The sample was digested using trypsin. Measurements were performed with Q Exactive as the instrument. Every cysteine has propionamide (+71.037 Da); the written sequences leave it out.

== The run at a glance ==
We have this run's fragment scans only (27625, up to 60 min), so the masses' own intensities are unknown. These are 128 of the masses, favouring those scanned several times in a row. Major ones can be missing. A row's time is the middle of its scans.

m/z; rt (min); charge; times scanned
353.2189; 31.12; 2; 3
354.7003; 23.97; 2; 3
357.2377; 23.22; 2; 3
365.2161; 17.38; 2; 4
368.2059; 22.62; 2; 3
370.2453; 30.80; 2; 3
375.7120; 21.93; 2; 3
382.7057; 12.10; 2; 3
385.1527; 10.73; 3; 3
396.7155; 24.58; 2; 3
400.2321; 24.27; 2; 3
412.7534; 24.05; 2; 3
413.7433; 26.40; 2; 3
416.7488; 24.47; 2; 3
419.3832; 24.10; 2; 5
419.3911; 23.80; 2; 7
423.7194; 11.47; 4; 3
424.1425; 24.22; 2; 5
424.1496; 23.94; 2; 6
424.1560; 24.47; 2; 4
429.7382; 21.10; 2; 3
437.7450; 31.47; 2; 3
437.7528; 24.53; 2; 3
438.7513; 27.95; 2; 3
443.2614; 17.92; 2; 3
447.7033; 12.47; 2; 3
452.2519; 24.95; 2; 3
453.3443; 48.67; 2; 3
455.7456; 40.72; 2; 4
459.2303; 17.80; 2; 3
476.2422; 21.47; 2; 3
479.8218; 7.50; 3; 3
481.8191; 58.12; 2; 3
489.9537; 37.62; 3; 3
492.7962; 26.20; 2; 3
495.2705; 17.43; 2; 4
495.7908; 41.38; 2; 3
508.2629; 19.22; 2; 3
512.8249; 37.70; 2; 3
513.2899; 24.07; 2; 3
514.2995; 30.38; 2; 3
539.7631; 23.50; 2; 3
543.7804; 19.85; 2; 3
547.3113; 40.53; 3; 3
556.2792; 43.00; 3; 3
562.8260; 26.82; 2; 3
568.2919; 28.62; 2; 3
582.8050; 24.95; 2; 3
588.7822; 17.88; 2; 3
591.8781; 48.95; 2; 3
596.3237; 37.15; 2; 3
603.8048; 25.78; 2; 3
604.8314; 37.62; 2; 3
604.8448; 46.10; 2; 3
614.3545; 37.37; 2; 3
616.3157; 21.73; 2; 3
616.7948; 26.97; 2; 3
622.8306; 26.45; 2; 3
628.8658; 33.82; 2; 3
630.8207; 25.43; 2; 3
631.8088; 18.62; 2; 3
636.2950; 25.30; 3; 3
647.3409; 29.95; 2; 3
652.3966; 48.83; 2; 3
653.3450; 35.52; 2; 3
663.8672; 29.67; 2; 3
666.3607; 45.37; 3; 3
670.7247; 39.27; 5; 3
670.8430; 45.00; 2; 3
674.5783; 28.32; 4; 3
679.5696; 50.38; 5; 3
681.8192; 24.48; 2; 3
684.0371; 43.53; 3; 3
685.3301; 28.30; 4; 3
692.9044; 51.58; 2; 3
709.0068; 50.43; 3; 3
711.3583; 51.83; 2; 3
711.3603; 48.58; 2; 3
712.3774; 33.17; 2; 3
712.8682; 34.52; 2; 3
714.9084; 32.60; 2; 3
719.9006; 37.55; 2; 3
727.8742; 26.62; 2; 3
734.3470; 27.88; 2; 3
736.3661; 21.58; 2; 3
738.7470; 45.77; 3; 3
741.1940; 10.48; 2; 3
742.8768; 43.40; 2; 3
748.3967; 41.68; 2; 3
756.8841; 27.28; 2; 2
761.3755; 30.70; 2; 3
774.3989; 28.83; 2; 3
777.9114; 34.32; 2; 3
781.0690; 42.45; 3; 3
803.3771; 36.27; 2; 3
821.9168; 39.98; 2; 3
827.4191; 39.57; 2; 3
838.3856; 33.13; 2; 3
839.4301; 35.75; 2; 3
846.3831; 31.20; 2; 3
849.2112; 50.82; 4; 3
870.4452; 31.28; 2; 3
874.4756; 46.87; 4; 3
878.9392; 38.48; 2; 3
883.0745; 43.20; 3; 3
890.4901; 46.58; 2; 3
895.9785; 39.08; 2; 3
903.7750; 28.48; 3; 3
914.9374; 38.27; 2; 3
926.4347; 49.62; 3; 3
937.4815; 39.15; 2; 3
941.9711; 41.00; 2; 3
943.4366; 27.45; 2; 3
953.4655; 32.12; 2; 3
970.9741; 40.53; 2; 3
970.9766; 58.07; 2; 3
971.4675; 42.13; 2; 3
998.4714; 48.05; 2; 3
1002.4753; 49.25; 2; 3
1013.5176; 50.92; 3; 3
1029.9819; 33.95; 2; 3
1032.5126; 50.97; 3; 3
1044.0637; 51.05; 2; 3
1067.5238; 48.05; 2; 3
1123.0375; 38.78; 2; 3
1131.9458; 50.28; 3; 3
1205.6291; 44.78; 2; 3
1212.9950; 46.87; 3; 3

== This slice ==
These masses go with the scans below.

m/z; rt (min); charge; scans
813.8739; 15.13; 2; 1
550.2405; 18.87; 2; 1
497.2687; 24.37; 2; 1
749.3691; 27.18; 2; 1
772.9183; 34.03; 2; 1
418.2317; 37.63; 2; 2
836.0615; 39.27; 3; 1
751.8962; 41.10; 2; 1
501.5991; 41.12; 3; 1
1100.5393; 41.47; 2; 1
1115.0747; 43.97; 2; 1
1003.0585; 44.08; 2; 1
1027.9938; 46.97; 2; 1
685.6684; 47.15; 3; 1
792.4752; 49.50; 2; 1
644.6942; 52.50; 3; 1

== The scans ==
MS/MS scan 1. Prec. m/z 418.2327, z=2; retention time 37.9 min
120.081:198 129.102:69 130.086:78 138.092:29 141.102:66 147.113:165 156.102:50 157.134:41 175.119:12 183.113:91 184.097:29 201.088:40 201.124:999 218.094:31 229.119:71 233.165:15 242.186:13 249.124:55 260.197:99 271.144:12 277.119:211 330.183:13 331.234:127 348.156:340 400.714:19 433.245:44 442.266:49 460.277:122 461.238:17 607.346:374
Peptide: DLFEAIK [0.99]
Fragment matches: y1 (147.113), y2 (260.197), y3 (331.234), y4 (460.277), y5 (607.346), b2 (229.119), y1-H2O (129.102), y1-NH3 (130.086), y2-H2O (242.186), y4-H2O (442.266), a2 (201.124), internal EA (201.088), internal FE-CO (249.124), internal FE (277.119), internal FEA (348.156), internal LFEA (461.238), F immonium (120.081)

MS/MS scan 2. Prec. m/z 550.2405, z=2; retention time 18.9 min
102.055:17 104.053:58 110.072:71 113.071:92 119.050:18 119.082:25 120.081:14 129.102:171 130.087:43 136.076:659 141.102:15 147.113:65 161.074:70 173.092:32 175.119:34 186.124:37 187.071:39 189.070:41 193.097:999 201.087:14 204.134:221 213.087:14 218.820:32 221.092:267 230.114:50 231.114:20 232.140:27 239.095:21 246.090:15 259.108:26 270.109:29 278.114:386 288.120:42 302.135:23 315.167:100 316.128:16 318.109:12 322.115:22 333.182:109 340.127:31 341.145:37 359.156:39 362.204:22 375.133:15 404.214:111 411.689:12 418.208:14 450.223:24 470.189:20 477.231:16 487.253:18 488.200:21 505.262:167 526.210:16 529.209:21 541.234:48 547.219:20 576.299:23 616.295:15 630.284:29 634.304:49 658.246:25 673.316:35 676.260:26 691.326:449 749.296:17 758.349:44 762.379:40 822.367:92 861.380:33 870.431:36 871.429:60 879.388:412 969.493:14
Peptide: GYGMGETAEGK [0.99]
Fragment matches: y1 (147.113), y2 (204.134), y4 (404.214), y5 (505.262), y6 (634.304), y7 (691.326), y8 (822.367), y8++ (411.689), y9 (879.388), b2 (221.092), b3 (278.114), y1-H2O (129.102), y1-NH3 (130.087), y2-H2O (186.124), y3-H2O (315.167), y5-H2O (487.253), y6-H2O (616.295), y7-H2O (673.316), y9-H2O (861.380), b8-H2O (749.296), a2 (193.097), prec-H2O++ (541.234), internal GM-CO (161.074), internal TA (173.092), internal GE (187.071), internal GM (189.070), internal AE (201.087), internal GMG (246.090), internal GET-H2O (270.109), internal GET (288.120), internal ETA (302.135), internal MGE (318.109), internal GETA (359.156), internal GMGE (375.133), E immonium (102.055), M immonium (104.053), Y immonium (136.076)

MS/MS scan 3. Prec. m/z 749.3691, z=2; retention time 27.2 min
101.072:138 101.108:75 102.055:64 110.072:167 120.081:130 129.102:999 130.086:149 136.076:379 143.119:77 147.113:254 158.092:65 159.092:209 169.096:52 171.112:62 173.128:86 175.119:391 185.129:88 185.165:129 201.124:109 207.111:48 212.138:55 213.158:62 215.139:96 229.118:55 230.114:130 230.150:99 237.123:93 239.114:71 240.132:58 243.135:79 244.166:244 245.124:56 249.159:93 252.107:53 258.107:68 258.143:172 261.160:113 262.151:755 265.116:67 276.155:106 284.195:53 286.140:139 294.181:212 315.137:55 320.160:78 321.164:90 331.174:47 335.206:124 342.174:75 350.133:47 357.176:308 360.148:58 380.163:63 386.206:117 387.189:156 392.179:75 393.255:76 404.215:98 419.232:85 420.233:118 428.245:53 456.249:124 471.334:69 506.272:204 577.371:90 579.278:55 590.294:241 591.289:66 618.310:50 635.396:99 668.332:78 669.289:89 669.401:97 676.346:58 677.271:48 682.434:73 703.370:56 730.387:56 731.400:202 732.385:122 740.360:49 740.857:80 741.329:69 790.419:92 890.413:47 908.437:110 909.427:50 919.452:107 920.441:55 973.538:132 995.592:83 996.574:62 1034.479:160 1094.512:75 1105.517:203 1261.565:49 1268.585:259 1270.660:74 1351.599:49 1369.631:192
Peptide: KTYADESLWQEK [0.99]
Fragment matches: y1 (147.113), y2 (276.155), y3 (404.215), y4 (590.294), y5 (703.370), y6 (790.419), y7 (919.452), y8 (1034.479), y9 (1105.517), y10 (1268.585), y11 (1369.631), b2 (230.150), b5 (579.278), b8 (908.437), b9 (1094.512), y1-H2O (129.102), y1-NH3 (130.086), y2-H2O (258.143), y3-H2O (386.206), y3-NH3 (387.189), b2-H2O (212.138), a1 (101.108), prec-H2O++ (740.360), prec-NH3++ (740.857), internal YAD (350.133), Q immonium (101.072), E immonium (102.055), Y immonium (136.076), W immonium (159.092)

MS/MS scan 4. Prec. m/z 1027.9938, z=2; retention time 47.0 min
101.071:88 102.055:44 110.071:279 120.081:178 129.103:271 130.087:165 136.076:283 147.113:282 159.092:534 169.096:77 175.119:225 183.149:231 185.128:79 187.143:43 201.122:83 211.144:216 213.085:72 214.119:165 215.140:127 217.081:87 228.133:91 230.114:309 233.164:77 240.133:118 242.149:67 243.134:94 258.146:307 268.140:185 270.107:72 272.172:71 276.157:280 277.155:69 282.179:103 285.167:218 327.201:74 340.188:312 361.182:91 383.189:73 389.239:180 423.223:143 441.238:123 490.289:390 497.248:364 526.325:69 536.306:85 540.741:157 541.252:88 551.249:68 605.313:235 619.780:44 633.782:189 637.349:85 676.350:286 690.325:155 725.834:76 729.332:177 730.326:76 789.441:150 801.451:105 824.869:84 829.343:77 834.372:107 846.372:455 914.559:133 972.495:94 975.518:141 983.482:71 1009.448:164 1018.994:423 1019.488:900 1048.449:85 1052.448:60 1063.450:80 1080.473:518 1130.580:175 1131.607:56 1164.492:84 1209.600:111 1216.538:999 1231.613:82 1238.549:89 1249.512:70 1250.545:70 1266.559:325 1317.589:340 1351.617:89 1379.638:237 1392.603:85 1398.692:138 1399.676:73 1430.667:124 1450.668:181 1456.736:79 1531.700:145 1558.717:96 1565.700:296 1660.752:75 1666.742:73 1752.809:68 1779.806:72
Peptide: QRPDAYDYAWLADTLEK [0.99]
Fragment matches: y1 (147.113), y2 (276.157), y3 (389.239), y4 (490.289), y5 (605.313), y6 (676.350), y7 (789.441), y8 (975.518), y10 (1209.600), y13 (1558.717), b2 (285.167), b4 (497.248), b7 (846.372), b8 (1009.448), b9 (1080.473), b9++ (540.741), b10 (1266.559), b10++ (633.782), b11 (1379.638), b11++ (690.325), b12 (1450.668), b12++ (725.834), b13 (1565.700), b14 (1666.742), b15 (1779.806), y1-H2O (129.103), y1-NH3 (130.087), y2-H2O (258.146), y15-H2O (1752.809), b2-NH3 (268.140), b5-NH3 (551.249), b7-NH3 (829.343), b9-NH3 (1063.450), b10-NH3 (1249.512), b14-H2O++ (824.869), a1 (101.071), prec-H2O++ (1018.994), prec-NH3++ (1019.488), internal LA (185.128), internal TL-CO (187.143), internal PD (213.085), internal TL (215.140), internal DT (217.081), internal LE (243.134), E immonium (102.055), Y immonium (136.076), W immonium (159.092)

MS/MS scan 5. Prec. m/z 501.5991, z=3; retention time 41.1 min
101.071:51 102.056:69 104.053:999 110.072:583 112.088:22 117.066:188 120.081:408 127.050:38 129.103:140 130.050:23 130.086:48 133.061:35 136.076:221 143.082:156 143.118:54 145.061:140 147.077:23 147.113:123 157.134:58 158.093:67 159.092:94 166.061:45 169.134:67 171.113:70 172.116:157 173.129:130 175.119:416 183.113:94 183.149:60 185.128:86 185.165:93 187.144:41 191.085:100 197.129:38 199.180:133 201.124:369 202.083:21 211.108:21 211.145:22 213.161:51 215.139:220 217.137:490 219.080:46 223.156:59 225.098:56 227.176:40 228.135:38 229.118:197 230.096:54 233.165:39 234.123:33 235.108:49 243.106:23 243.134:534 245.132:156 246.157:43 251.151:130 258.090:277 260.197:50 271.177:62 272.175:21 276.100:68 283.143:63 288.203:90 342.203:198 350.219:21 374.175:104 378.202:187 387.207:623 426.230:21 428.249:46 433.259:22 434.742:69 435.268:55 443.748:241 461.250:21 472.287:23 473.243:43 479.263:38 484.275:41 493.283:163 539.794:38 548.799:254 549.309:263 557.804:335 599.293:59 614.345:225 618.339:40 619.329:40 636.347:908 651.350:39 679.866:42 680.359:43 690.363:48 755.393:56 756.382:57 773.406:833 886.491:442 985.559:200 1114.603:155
Peptide: GSMIEVLHSNFIR [0.99]
Fragment matches: y1 (175.119), y2 (288.203), y3 (435.268), y5 (636.347), y6 (773.406), y6++ (387.207), y7 (886.491), y7++ (443.748), y8 (985.559), y8++ (493.283), y9 (1114.603), y9++ (557.804), y10++ (614.345), y11++ (679.866), b2 (145.061), b3 (276.100), y1-NH3 (158.093), y2-NH3 (271.177), y5-H2O (618.339), y6-H2O (755.393), y6-NH3 (756.382), y6-H2O++ (378.202), y7-H2O++ (434.742), y8-H2O++ (484.275), y9-H2O++ (548.799), b2-H2O (127.050), b3-H2O (258.090), a2 (117.066), internal VL-CO (185.165), internal SM-CO (191.085), internal EV-CO (201.124), internal SN (202.083), internal EV-H2O (211.108), internal VL (213.161), internal IE-CO (215.139), internal MI-CO (217.137), internal SM (219.080), internal LH-CO (223.156), internal HS (225.098), internal EV (229.118), internal IE (243.134), internal MI (245.132), internal LH (251.151), internal IEV (342.203), internal VLH (350.219), internal MIE (374.175), internal MIEV (473.243), internal EVLH (479.263), E immonium (102.056), M immonium (104.053), H immonium (110.072), R-NH3 immonium (112.088), F immonium (120.081)

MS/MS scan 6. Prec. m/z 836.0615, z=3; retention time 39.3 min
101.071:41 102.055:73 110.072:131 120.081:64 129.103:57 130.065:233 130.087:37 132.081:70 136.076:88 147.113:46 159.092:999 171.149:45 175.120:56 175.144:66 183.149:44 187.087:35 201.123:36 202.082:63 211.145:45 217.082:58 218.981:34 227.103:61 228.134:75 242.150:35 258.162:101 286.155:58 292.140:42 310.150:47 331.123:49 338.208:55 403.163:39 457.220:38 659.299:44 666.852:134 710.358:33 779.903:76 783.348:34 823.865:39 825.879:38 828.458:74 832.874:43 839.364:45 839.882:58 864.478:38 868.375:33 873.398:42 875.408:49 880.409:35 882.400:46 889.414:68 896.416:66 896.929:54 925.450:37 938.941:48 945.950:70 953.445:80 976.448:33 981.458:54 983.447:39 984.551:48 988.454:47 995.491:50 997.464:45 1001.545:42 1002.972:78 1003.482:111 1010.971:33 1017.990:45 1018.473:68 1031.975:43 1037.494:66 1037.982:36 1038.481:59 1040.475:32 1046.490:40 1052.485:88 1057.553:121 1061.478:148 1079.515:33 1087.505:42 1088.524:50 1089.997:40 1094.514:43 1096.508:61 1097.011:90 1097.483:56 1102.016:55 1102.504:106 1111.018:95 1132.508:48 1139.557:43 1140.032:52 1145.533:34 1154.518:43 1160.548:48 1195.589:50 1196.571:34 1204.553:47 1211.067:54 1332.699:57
Peptide: unidentified

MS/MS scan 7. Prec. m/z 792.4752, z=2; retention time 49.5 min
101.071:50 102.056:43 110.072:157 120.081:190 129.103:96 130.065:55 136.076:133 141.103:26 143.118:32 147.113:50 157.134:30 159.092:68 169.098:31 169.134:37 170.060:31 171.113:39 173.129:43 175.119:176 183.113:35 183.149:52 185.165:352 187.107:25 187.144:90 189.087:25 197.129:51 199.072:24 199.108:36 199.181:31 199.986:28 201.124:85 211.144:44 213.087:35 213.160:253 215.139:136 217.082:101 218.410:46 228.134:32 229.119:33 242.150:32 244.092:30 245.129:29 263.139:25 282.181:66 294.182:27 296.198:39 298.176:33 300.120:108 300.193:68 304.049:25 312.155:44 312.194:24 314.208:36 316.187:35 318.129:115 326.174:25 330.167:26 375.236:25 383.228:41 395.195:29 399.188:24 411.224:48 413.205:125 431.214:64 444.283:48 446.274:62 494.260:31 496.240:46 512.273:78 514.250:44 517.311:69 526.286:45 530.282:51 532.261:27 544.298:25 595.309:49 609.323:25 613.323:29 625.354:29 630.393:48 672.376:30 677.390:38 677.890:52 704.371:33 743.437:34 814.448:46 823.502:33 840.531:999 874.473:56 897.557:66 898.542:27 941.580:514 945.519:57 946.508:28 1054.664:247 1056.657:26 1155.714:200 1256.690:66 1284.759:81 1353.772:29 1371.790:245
Peptide: VLSETLTPILAASLR [0.99]
Fragment matches: y1 (175.119), y3 (375.236), y4 (446.274), y5 (517.311), y6 (630.393), y8 (840.531), y9 (941.580), y10 (1054.664), y11 (1155.714), y12 (1284.759), y13 (1371.790), b2 (213.160), b3 (300.193), b5 (530.282), y8-NH3 (823.502), y13-H2O (1353.772), y13-H2O++ (677.390), y13-NH3++ (677.890), b3-H2O (282.181), b4-H2O (411.224), b5-H2O (512.273), b6-H2O (625.354), a2 (185.165), internal TP-CO (171.113), internal LS-CO (173.129), internal LS-H2O (183.113), internal PI-CO (183.149), internal TL-CO (187.144), internal SE-CO (189.087), internal TL-H2O (197.129), internal SE-H2O (199.072), internal TP (199.108), internal LS (201.124), internal PI (211.144), internal TL (215.139), internal SE (217.082), internal LTP-H2O (294.182), internal TLT-H2O (298.176), internal SET-H2O (300.120), internal LSE-H2O (312.155), internal LTP (312.194), internal TLT (316.187), internal SET (318.129), internal LSE (330.167), internal LSET (431.214), E immonium (102.056)

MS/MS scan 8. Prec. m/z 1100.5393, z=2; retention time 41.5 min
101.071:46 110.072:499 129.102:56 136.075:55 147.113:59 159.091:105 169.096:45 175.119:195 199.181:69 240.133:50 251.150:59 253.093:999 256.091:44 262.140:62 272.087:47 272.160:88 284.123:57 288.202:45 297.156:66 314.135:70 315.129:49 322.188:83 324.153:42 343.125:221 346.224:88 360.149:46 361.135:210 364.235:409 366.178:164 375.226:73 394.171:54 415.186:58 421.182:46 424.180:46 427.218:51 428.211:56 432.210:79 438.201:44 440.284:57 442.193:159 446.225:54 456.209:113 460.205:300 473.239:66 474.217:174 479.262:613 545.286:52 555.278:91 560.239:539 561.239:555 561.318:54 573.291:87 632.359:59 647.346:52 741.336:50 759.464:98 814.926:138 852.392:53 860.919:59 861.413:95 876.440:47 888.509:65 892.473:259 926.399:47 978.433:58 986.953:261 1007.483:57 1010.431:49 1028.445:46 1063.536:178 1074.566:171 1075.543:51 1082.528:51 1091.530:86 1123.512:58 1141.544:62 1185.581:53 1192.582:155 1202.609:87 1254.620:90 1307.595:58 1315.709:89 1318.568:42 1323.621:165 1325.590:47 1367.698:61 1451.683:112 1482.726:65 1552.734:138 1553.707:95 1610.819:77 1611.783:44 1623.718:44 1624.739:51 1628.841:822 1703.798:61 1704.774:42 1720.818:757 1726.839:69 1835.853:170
Peptide: no confident match
A peptide near this m/z would explain some peaks: VSDSAIPSEIQGEEGTLIIDK [z=2] - y1 (147.113), y2 (262.140), y3 (375.226), b5 (460.205), b6 (573.291), y7 (759.464), y8 (888.509), y10 (1074.566), y12 (1315.709), y15 (1628.841)

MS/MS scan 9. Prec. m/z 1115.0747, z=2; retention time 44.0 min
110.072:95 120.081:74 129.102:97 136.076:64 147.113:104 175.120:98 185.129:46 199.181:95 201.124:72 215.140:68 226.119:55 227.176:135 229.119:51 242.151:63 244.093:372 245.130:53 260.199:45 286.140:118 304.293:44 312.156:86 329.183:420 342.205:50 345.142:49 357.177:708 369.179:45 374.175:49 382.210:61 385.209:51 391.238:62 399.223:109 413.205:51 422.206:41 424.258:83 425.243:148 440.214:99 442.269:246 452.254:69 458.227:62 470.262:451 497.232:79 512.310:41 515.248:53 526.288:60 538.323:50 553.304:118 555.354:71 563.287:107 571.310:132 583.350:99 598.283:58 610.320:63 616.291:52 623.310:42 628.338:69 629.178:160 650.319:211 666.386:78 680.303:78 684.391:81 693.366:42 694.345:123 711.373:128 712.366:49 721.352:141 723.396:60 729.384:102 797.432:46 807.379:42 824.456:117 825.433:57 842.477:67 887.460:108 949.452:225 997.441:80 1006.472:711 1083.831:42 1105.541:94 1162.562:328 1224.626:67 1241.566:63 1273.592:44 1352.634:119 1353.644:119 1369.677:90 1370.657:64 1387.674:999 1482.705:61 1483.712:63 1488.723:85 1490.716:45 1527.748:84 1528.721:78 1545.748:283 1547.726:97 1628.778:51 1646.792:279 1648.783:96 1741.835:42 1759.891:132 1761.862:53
Peptide: AGDIILTGTPQGVGPMASGDMLK [0.90]
Fragment matches: y1 (147.113), y2 (260.199), y3 (391.238), y5 (563.287), y6 (650.319), y7 (721.352), y9 (949.452), y10 (1006.472), y11 (1105.541), y12 (1162.562), y14 (1387.674), y14++ (694.345), y15 (1488.723), y16 (1545.748), y17 (1646.792), y18 (1759.891), b3 (244.093), b4 (357.177), b5 (470.262), b6 (583.350), b7 (684.391), y1-H2O (129.102), y13-NH3 (1273.592), y14-H2O (1369.677), y14-NH3 (1370.657), y16-H2O (1527.748), y16-NH3 (1528.721), y17-H2O (1628.778), b5-H2O (452.254), b7-H2O (666.386), b9-H2O (824.456), a4 (329.183), a5 (442.269), a6 (555.354), internal II-CO (199.181), internal DI-CO (201.124), internal LT (215.140), internal PQ (226.119), internal II (227.176), internal DI (229.119), internal GDI (286.140), internal DII (342.205), internal PQGV (382.210), internal GDII (399.223)

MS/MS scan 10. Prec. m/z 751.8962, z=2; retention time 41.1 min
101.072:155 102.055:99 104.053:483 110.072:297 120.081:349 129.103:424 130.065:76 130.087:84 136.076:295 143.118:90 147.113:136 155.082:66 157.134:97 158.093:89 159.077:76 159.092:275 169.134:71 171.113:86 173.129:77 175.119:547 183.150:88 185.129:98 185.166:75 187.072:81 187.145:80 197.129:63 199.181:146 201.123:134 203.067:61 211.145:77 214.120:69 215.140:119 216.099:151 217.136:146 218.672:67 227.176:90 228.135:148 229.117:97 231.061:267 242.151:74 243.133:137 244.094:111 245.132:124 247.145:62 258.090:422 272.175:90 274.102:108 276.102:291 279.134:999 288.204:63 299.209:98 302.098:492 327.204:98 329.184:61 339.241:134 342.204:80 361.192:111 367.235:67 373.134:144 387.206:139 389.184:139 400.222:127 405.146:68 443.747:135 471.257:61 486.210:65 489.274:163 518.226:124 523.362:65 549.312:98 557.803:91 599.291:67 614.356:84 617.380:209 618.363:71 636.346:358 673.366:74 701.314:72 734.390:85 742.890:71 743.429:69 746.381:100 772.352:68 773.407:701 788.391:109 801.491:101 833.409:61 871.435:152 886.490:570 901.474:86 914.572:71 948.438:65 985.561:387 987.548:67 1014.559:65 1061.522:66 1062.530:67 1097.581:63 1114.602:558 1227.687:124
The same neutral mass as scan 5, at another charge and at about the same time. Recurring here: that scan's y5, y6, y6++, y7, y7++, y8, y9 and y9++.
Peptide: GSMIEVLHSNFIR [0.99]
Fragment matches: y1 (175.119), y2 (288.204), y4 (549.312), y5 (636.346), y6 (773.407), y6++ (387.206), y7 (886.490), y7++ (443.747), y8 (985.561), y9 (1114.602), y9++ (557.803), y10 (1227.687), b3 (276.102), b4 (389.184), b5 (518.226), y1-NH3 (158.093), y9-NH3 (1097.581), b3-H2O (258.090), b6-H2O (599.291), a4 (361.192), prec-H2O++ (742.890), internal EV-CO (201.123), internal IE-CO (215.140), internal MI-CO (217.136), internal EV (229.117), internal IE (243.133), internal MI (245.132), internal IEV (342.204), internal HSNF (486.210), E immonium (102.055), M immonium (104.053), H immonium (110.072), F immonium (120.081)

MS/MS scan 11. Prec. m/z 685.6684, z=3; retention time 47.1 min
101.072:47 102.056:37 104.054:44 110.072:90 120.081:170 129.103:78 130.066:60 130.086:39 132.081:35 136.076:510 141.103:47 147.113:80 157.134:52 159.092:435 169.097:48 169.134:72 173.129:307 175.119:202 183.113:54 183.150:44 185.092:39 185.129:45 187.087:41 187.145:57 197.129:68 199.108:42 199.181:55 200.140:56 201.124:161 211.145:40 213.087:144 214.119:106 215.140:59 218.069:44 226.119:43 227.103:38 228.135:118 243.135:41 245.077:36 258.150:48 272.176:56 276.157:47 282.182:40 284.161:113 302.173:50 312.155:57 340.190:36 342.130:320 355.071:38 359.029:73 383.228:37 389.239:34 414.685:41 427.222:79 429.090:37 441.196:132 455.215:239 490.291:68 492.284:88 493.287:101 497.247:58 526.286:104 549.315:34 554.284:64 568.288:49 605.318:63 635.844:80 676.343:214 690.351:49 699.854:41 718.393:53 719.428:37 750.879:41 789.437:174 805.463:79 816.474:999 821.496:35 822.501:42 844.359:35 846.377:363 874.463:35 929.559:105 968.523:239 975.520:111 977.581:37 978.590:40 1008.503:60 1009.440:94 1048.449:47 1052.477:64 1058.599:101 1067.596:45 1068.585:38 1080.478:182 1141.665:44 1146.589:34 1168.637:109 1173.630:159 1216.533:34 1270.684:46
The same neutral mass as scan 4, at another charge and at about the same time. Recurring here: that scan's y1, y2, y3, y4, y5, y6, y7 and y8.
Peptide: QRPDAYDYAWLADTLEK [0.98]
Fragment matches: y1 (147.113), y2 (276.157), y3 (389.239), y4 (490.291), y5 (605.318), y6 (676.343), y7 (789.437), y8 (975.520), b4 (497.247), b5 (568.288), b7 (846.377), b8 (1009.440), b9 (1080.478), y1-H2O (129.103), y1-NH3 (130.086), y2-NH3++ (130.066), b7-H2O++ (414.685), a1 (101.072), a9 (1052.477), E immonium (102.056), Y immonium (136.076), W immonium (159.092)
Apparently also in the isolation window: VPDELPAVNFLR [z=2] - y1 (175.119), b2 (197.129), b3 (312.155), y4 (549.315), b5 (554.284), y7 (816.474), y8 (929.559), y9 (1058.599), y10 (1173.630), y11 (1270.684)

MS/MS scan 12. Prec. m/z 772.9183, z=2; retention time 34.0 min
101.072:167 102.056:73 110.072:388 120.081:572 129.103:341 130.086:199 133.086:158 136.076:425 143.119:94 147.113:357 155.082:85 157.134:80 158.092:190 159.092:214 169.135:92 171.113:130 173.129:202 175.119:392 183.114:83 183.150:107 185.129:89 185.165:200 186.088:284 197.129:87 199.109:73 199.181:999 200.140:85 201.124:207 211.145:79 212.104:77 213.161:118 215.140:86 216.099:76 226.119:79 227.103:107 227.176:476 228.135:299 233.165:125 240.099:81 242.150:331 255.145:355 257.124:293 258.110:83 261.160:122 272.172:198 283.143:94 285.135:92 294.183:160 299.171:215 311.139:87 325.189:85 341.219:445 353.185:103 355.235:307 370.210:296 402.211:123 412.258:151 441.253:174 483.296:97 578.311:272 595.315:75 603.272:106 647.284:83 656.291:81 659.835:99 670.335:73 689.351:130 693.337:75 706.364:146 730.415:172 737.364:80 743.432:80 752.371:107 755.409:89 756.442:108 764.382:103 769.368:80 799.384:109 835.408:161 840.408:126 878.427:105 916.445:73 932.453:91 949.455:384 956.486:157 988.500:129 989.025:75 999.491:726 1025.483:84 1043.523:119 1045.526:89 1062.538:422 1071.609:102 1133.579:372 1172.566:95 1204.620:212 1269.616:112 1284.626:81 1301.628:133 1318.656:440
Peptide: IINAALNEQHFFK [0.99]
Fragment matches: y1 (147.113), y2 (294.183), y3 (441.253), y4 (578.311), y5 (706.364), y6 (835.408), y7 (949.455), y8 (1062.538), y9 (1133.579), y10 (1204.620), y11 (1318.656), y11++ (659.835), b2 (227.176), b3 (341.219), b4 (412.258), b5 (483.296), y1-H2O (129.103), y1-NH3 (130.086), y5-NH3 (689.351), y8-NH3 (1045.526), y11-NH3 (1301.628), a2 (199.181), internal NAA (257.124), internal INA (299.171), internal INAA (370.210), Q immonium (101.072), E immonium (102.056), H immonium (110.072), F immonium (120.081)

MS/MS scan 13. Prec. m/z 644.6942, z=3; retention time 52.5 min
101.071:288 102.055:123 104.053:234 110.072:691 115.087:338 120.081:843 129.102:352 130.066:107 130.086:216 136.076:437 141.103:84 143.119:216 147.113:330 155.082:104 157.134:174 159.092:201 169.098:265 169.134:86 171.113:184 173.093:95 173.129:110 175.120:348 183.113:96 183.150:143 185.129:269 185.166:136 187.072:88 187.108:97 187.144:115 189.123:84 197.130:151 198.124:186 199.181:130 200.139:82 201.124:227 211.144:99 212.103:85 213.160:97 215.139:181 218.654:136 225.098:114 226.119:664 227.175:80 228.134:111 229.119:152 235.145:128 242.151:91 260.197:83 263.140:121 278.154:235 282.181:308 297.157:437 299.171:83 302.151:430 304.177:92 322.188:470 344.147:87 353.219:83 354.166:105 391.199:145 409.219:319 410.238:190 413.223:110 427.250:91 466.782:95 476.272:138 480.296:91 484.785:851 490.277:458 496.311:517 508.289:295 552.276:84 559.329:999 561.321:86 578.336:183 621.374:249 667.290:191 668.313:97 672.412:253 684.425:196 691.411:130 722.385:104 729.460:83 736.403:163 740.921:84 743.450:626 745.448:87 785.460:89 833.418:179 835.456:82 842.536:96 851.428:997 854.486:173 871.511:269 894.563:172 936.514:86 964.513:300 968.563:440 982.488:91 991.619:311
Peptide: ALHSVLDDIPQALPALMK [0.99]
Fragment matches: y1 (147.113), y2 (278.154), y5 (559.329), y6 (672.412), y7 (743.450), y8 (871.511), y9 (968.563), y9++ (484.785), b2 (185.129), b3 (322.188), b4 (409.219), b5 (508.289), b6 (621.374), b7 (736.403), b8 (851.428), b9 (964.513), y1-H2O (129.102), y1-NH3 (130.086), y8-NH3 (854.486), y9-NH3++ (476.272), b3-H2O (304.177), b5-H2O (490.277), b8-H2O (833.418), a2 (157.134), a5 (480.296), a9 (936.514), internal PA-CO (141.103), internal PA (169.098), internal IP-CO (183.150), internal VL-CO (185.166), internal SV (187.108), internal PQ-CO (198.124), internal LD-CO (201.124), internal IP (211.144), internal VL (213.160), internal HS (225.098), internal PQ (226.119), internal LD (229.119), internal ALP (282.181), internal PQA (297.157), internal LDD (344.147), internal ALPA (353.219), internal IPQA (410.238), internal PALM (413.223), Q immonium (101.071), M immonium (104.053), H immonium (110.072)

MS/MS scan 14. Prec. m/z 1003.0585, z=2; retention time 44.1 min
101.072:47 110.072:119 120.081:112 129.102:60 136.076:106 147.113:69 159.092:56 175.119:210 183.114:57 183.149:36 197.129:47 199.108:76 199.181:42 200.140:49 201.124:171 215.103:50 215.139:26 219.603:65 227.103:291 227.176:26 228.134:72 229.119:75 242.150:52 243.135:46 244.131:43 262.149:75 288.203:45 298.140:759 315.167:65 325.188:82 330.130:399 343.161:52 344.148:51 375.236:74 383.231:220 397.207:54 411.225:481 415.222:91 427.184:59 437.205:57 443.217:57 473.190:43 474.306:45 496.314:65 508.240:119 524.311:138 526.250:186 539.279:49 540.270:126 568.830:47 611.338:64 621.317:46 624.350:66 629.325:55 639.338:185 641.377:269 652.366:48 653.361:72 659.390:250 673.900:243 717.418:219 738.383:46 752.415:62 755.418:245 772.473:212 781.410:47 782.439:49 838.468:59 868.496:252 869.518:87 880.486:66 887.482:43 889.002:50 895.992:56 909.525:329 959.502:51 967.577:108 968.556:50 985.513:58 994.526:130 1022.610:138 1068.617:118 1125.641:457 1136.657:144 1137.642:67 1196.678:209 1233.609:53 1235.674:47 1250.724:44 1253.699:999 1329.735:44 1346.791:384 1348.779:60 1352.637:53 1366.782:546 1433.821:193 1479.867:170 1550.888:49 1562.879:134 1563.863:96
Peptide: EVPEAIIGAGTVINPQQLR [0.99]
Fragment matches: y1 (175.119), y2 (288.203), y5 (641.377), y6 (755.418), y7 (868.496), y8 (967.577), y9 (1068.617), y10 (1125.641), y11 (1196.678), y12 (1253.699), y13 (1366.782), y14 (1479.867), y17++ (889.002), b2 (229.119), b5 (526.250), b6 (639.338), b7 (752.415), b9 (880.486), y5-NH3 (624.350), y6-NH3 (738.383), y13-H2O (1348.779), b4-H2O (437.205), b5-H2O (508.240), a2 (201.124), a6 (611.338), internal IGA (242.150), internal PEA (298.140), internal INP (325.188), internal VPEA (397.207), internal PEAI (411.225), internal PEAII (524.311), Q immonium (101.072)

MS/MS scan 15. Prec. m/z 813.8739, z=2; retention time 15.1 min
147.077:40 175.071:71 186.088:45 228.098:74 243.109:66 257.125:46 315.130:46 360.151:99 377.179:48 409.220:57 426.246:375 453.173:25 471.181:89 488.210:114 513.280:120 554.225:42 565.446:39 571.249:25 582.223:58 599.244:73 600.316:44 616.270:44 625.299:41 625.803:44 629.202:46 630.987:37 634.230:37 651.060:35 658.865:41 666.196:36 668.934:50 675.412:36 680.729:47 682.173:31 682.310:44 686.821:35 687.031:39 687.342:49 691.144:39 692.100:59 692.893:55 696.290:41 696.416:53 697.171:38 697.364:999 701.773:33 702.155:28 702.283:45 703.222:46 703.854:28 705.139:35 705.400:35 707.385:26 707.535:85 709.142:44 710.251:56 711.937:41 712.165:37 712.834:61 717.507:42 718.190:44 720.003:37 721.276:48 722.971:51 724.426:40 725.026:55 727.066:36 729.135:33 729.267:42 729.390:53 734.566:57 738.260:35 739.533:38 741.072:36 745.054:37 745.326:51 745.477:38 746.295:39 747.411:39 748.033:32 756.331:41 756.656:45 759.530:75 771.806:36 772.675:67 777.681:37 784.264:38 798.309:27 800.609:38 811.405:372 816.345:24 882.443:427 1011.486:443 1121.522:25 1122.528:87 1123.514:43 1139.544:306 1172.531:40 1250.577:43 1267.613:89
Peptide: SSANQQEANPSSPGPR [0.90]
Fragment matches: y4 (426.246), y5 (513.280), y6 (600.316), y7 (697.364), y8 (811.405), y9 (882.443), y10 (1011.486), y11 (1139.544), y12 (1267.613), b2 (175.071), b4 (360.151), b5 (488.210), b6 (616.270), b8 (816.345), y4-NH3 (409.220), y11-NH3 (1122.528), y12-NH3 (1250.577), y12-H2O++ (625.299), b3-H2O (228.098), b5-NH3 (471.181), b6-NH3 (599.244), a2 (147.077), internal AN (186.088), internal NQ (243.109), internal QQ (257.125), internal EAN (315.130), y12-H2O++ isotope (625.803)

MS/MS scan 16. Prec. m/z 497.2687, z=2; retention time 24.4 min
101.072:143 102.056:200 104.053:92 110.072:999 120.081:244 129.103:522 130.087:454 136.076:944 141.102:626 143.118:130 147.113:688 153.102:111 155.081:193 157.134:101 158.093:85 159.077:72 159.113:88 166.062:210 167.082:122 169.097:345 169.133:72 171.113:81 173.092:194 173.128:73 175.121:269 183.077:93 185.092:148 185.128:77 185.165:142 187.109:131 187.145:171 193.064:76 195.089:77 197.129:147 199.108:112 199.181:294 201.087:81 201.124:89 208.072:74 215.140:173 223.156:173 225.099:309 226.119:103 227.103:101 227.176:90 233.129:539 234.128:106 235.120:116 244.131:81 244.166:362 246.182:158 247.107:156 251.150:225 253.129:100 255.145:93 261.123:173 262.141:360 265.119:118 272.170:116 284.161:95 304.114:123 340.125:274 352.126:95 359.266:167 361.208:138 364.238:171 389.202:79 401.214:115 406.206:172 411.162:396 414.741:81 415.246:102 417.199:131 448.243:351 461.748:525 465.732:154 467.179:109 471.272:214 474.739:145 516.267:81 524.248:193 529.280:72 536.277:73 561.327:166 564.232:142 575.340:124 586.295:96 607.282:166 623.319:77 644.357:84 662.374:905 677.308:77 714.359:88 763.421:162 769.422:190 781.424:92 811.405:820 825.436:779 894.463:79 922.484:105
Peptide: APYSTDLVK [0.99]
Fragment matches: y1 (147.113), y2 (246.182), y3 (359.266), y5 (575.340), y6 (662.374), y7 (825.436), y8 (922.484), y8++ (461.748), b2 (169.097), y1-H2O (129.103), y1-NH3 (130.087), y6-H2O (644.357), a2 (141.102), internal STD (304.114), internal STDL (417.199), internal YSTD (467.179), internal PYSTD (564.232), Y immonium (136.076)

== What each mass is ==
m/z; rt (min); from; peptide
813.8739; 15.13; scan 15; SSANQQEANPSSPGPR
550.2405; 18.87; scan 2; GYGMGETAEGK
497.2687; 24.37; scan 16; APYSTDLVK
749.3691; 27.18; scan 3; KTYADESLWQEK
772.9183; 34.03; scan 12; IINAALNEQHFFK
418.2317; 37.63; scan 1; DLFEAIK
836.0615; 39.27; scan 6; unassigned
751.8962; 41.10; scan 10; GSMIEVLHSNFIR
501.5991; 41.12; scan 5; GSMIEVLHSNFIR
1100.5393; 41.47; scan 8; unassigned
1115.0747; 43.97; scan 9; AGDIILTGTPQGVGPMASGDMLK
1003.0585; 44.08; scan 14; EVPEAIIGAGTVINPQQLR
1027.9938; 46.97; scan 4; QRPDAYDYAWLADTLEK
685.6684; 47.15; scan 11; QRPDAYDYAWLADTLEK
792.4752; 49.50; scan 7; VLSETLTPILAASLR
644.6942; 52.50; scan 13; ALHSVLDDIPQALPALMK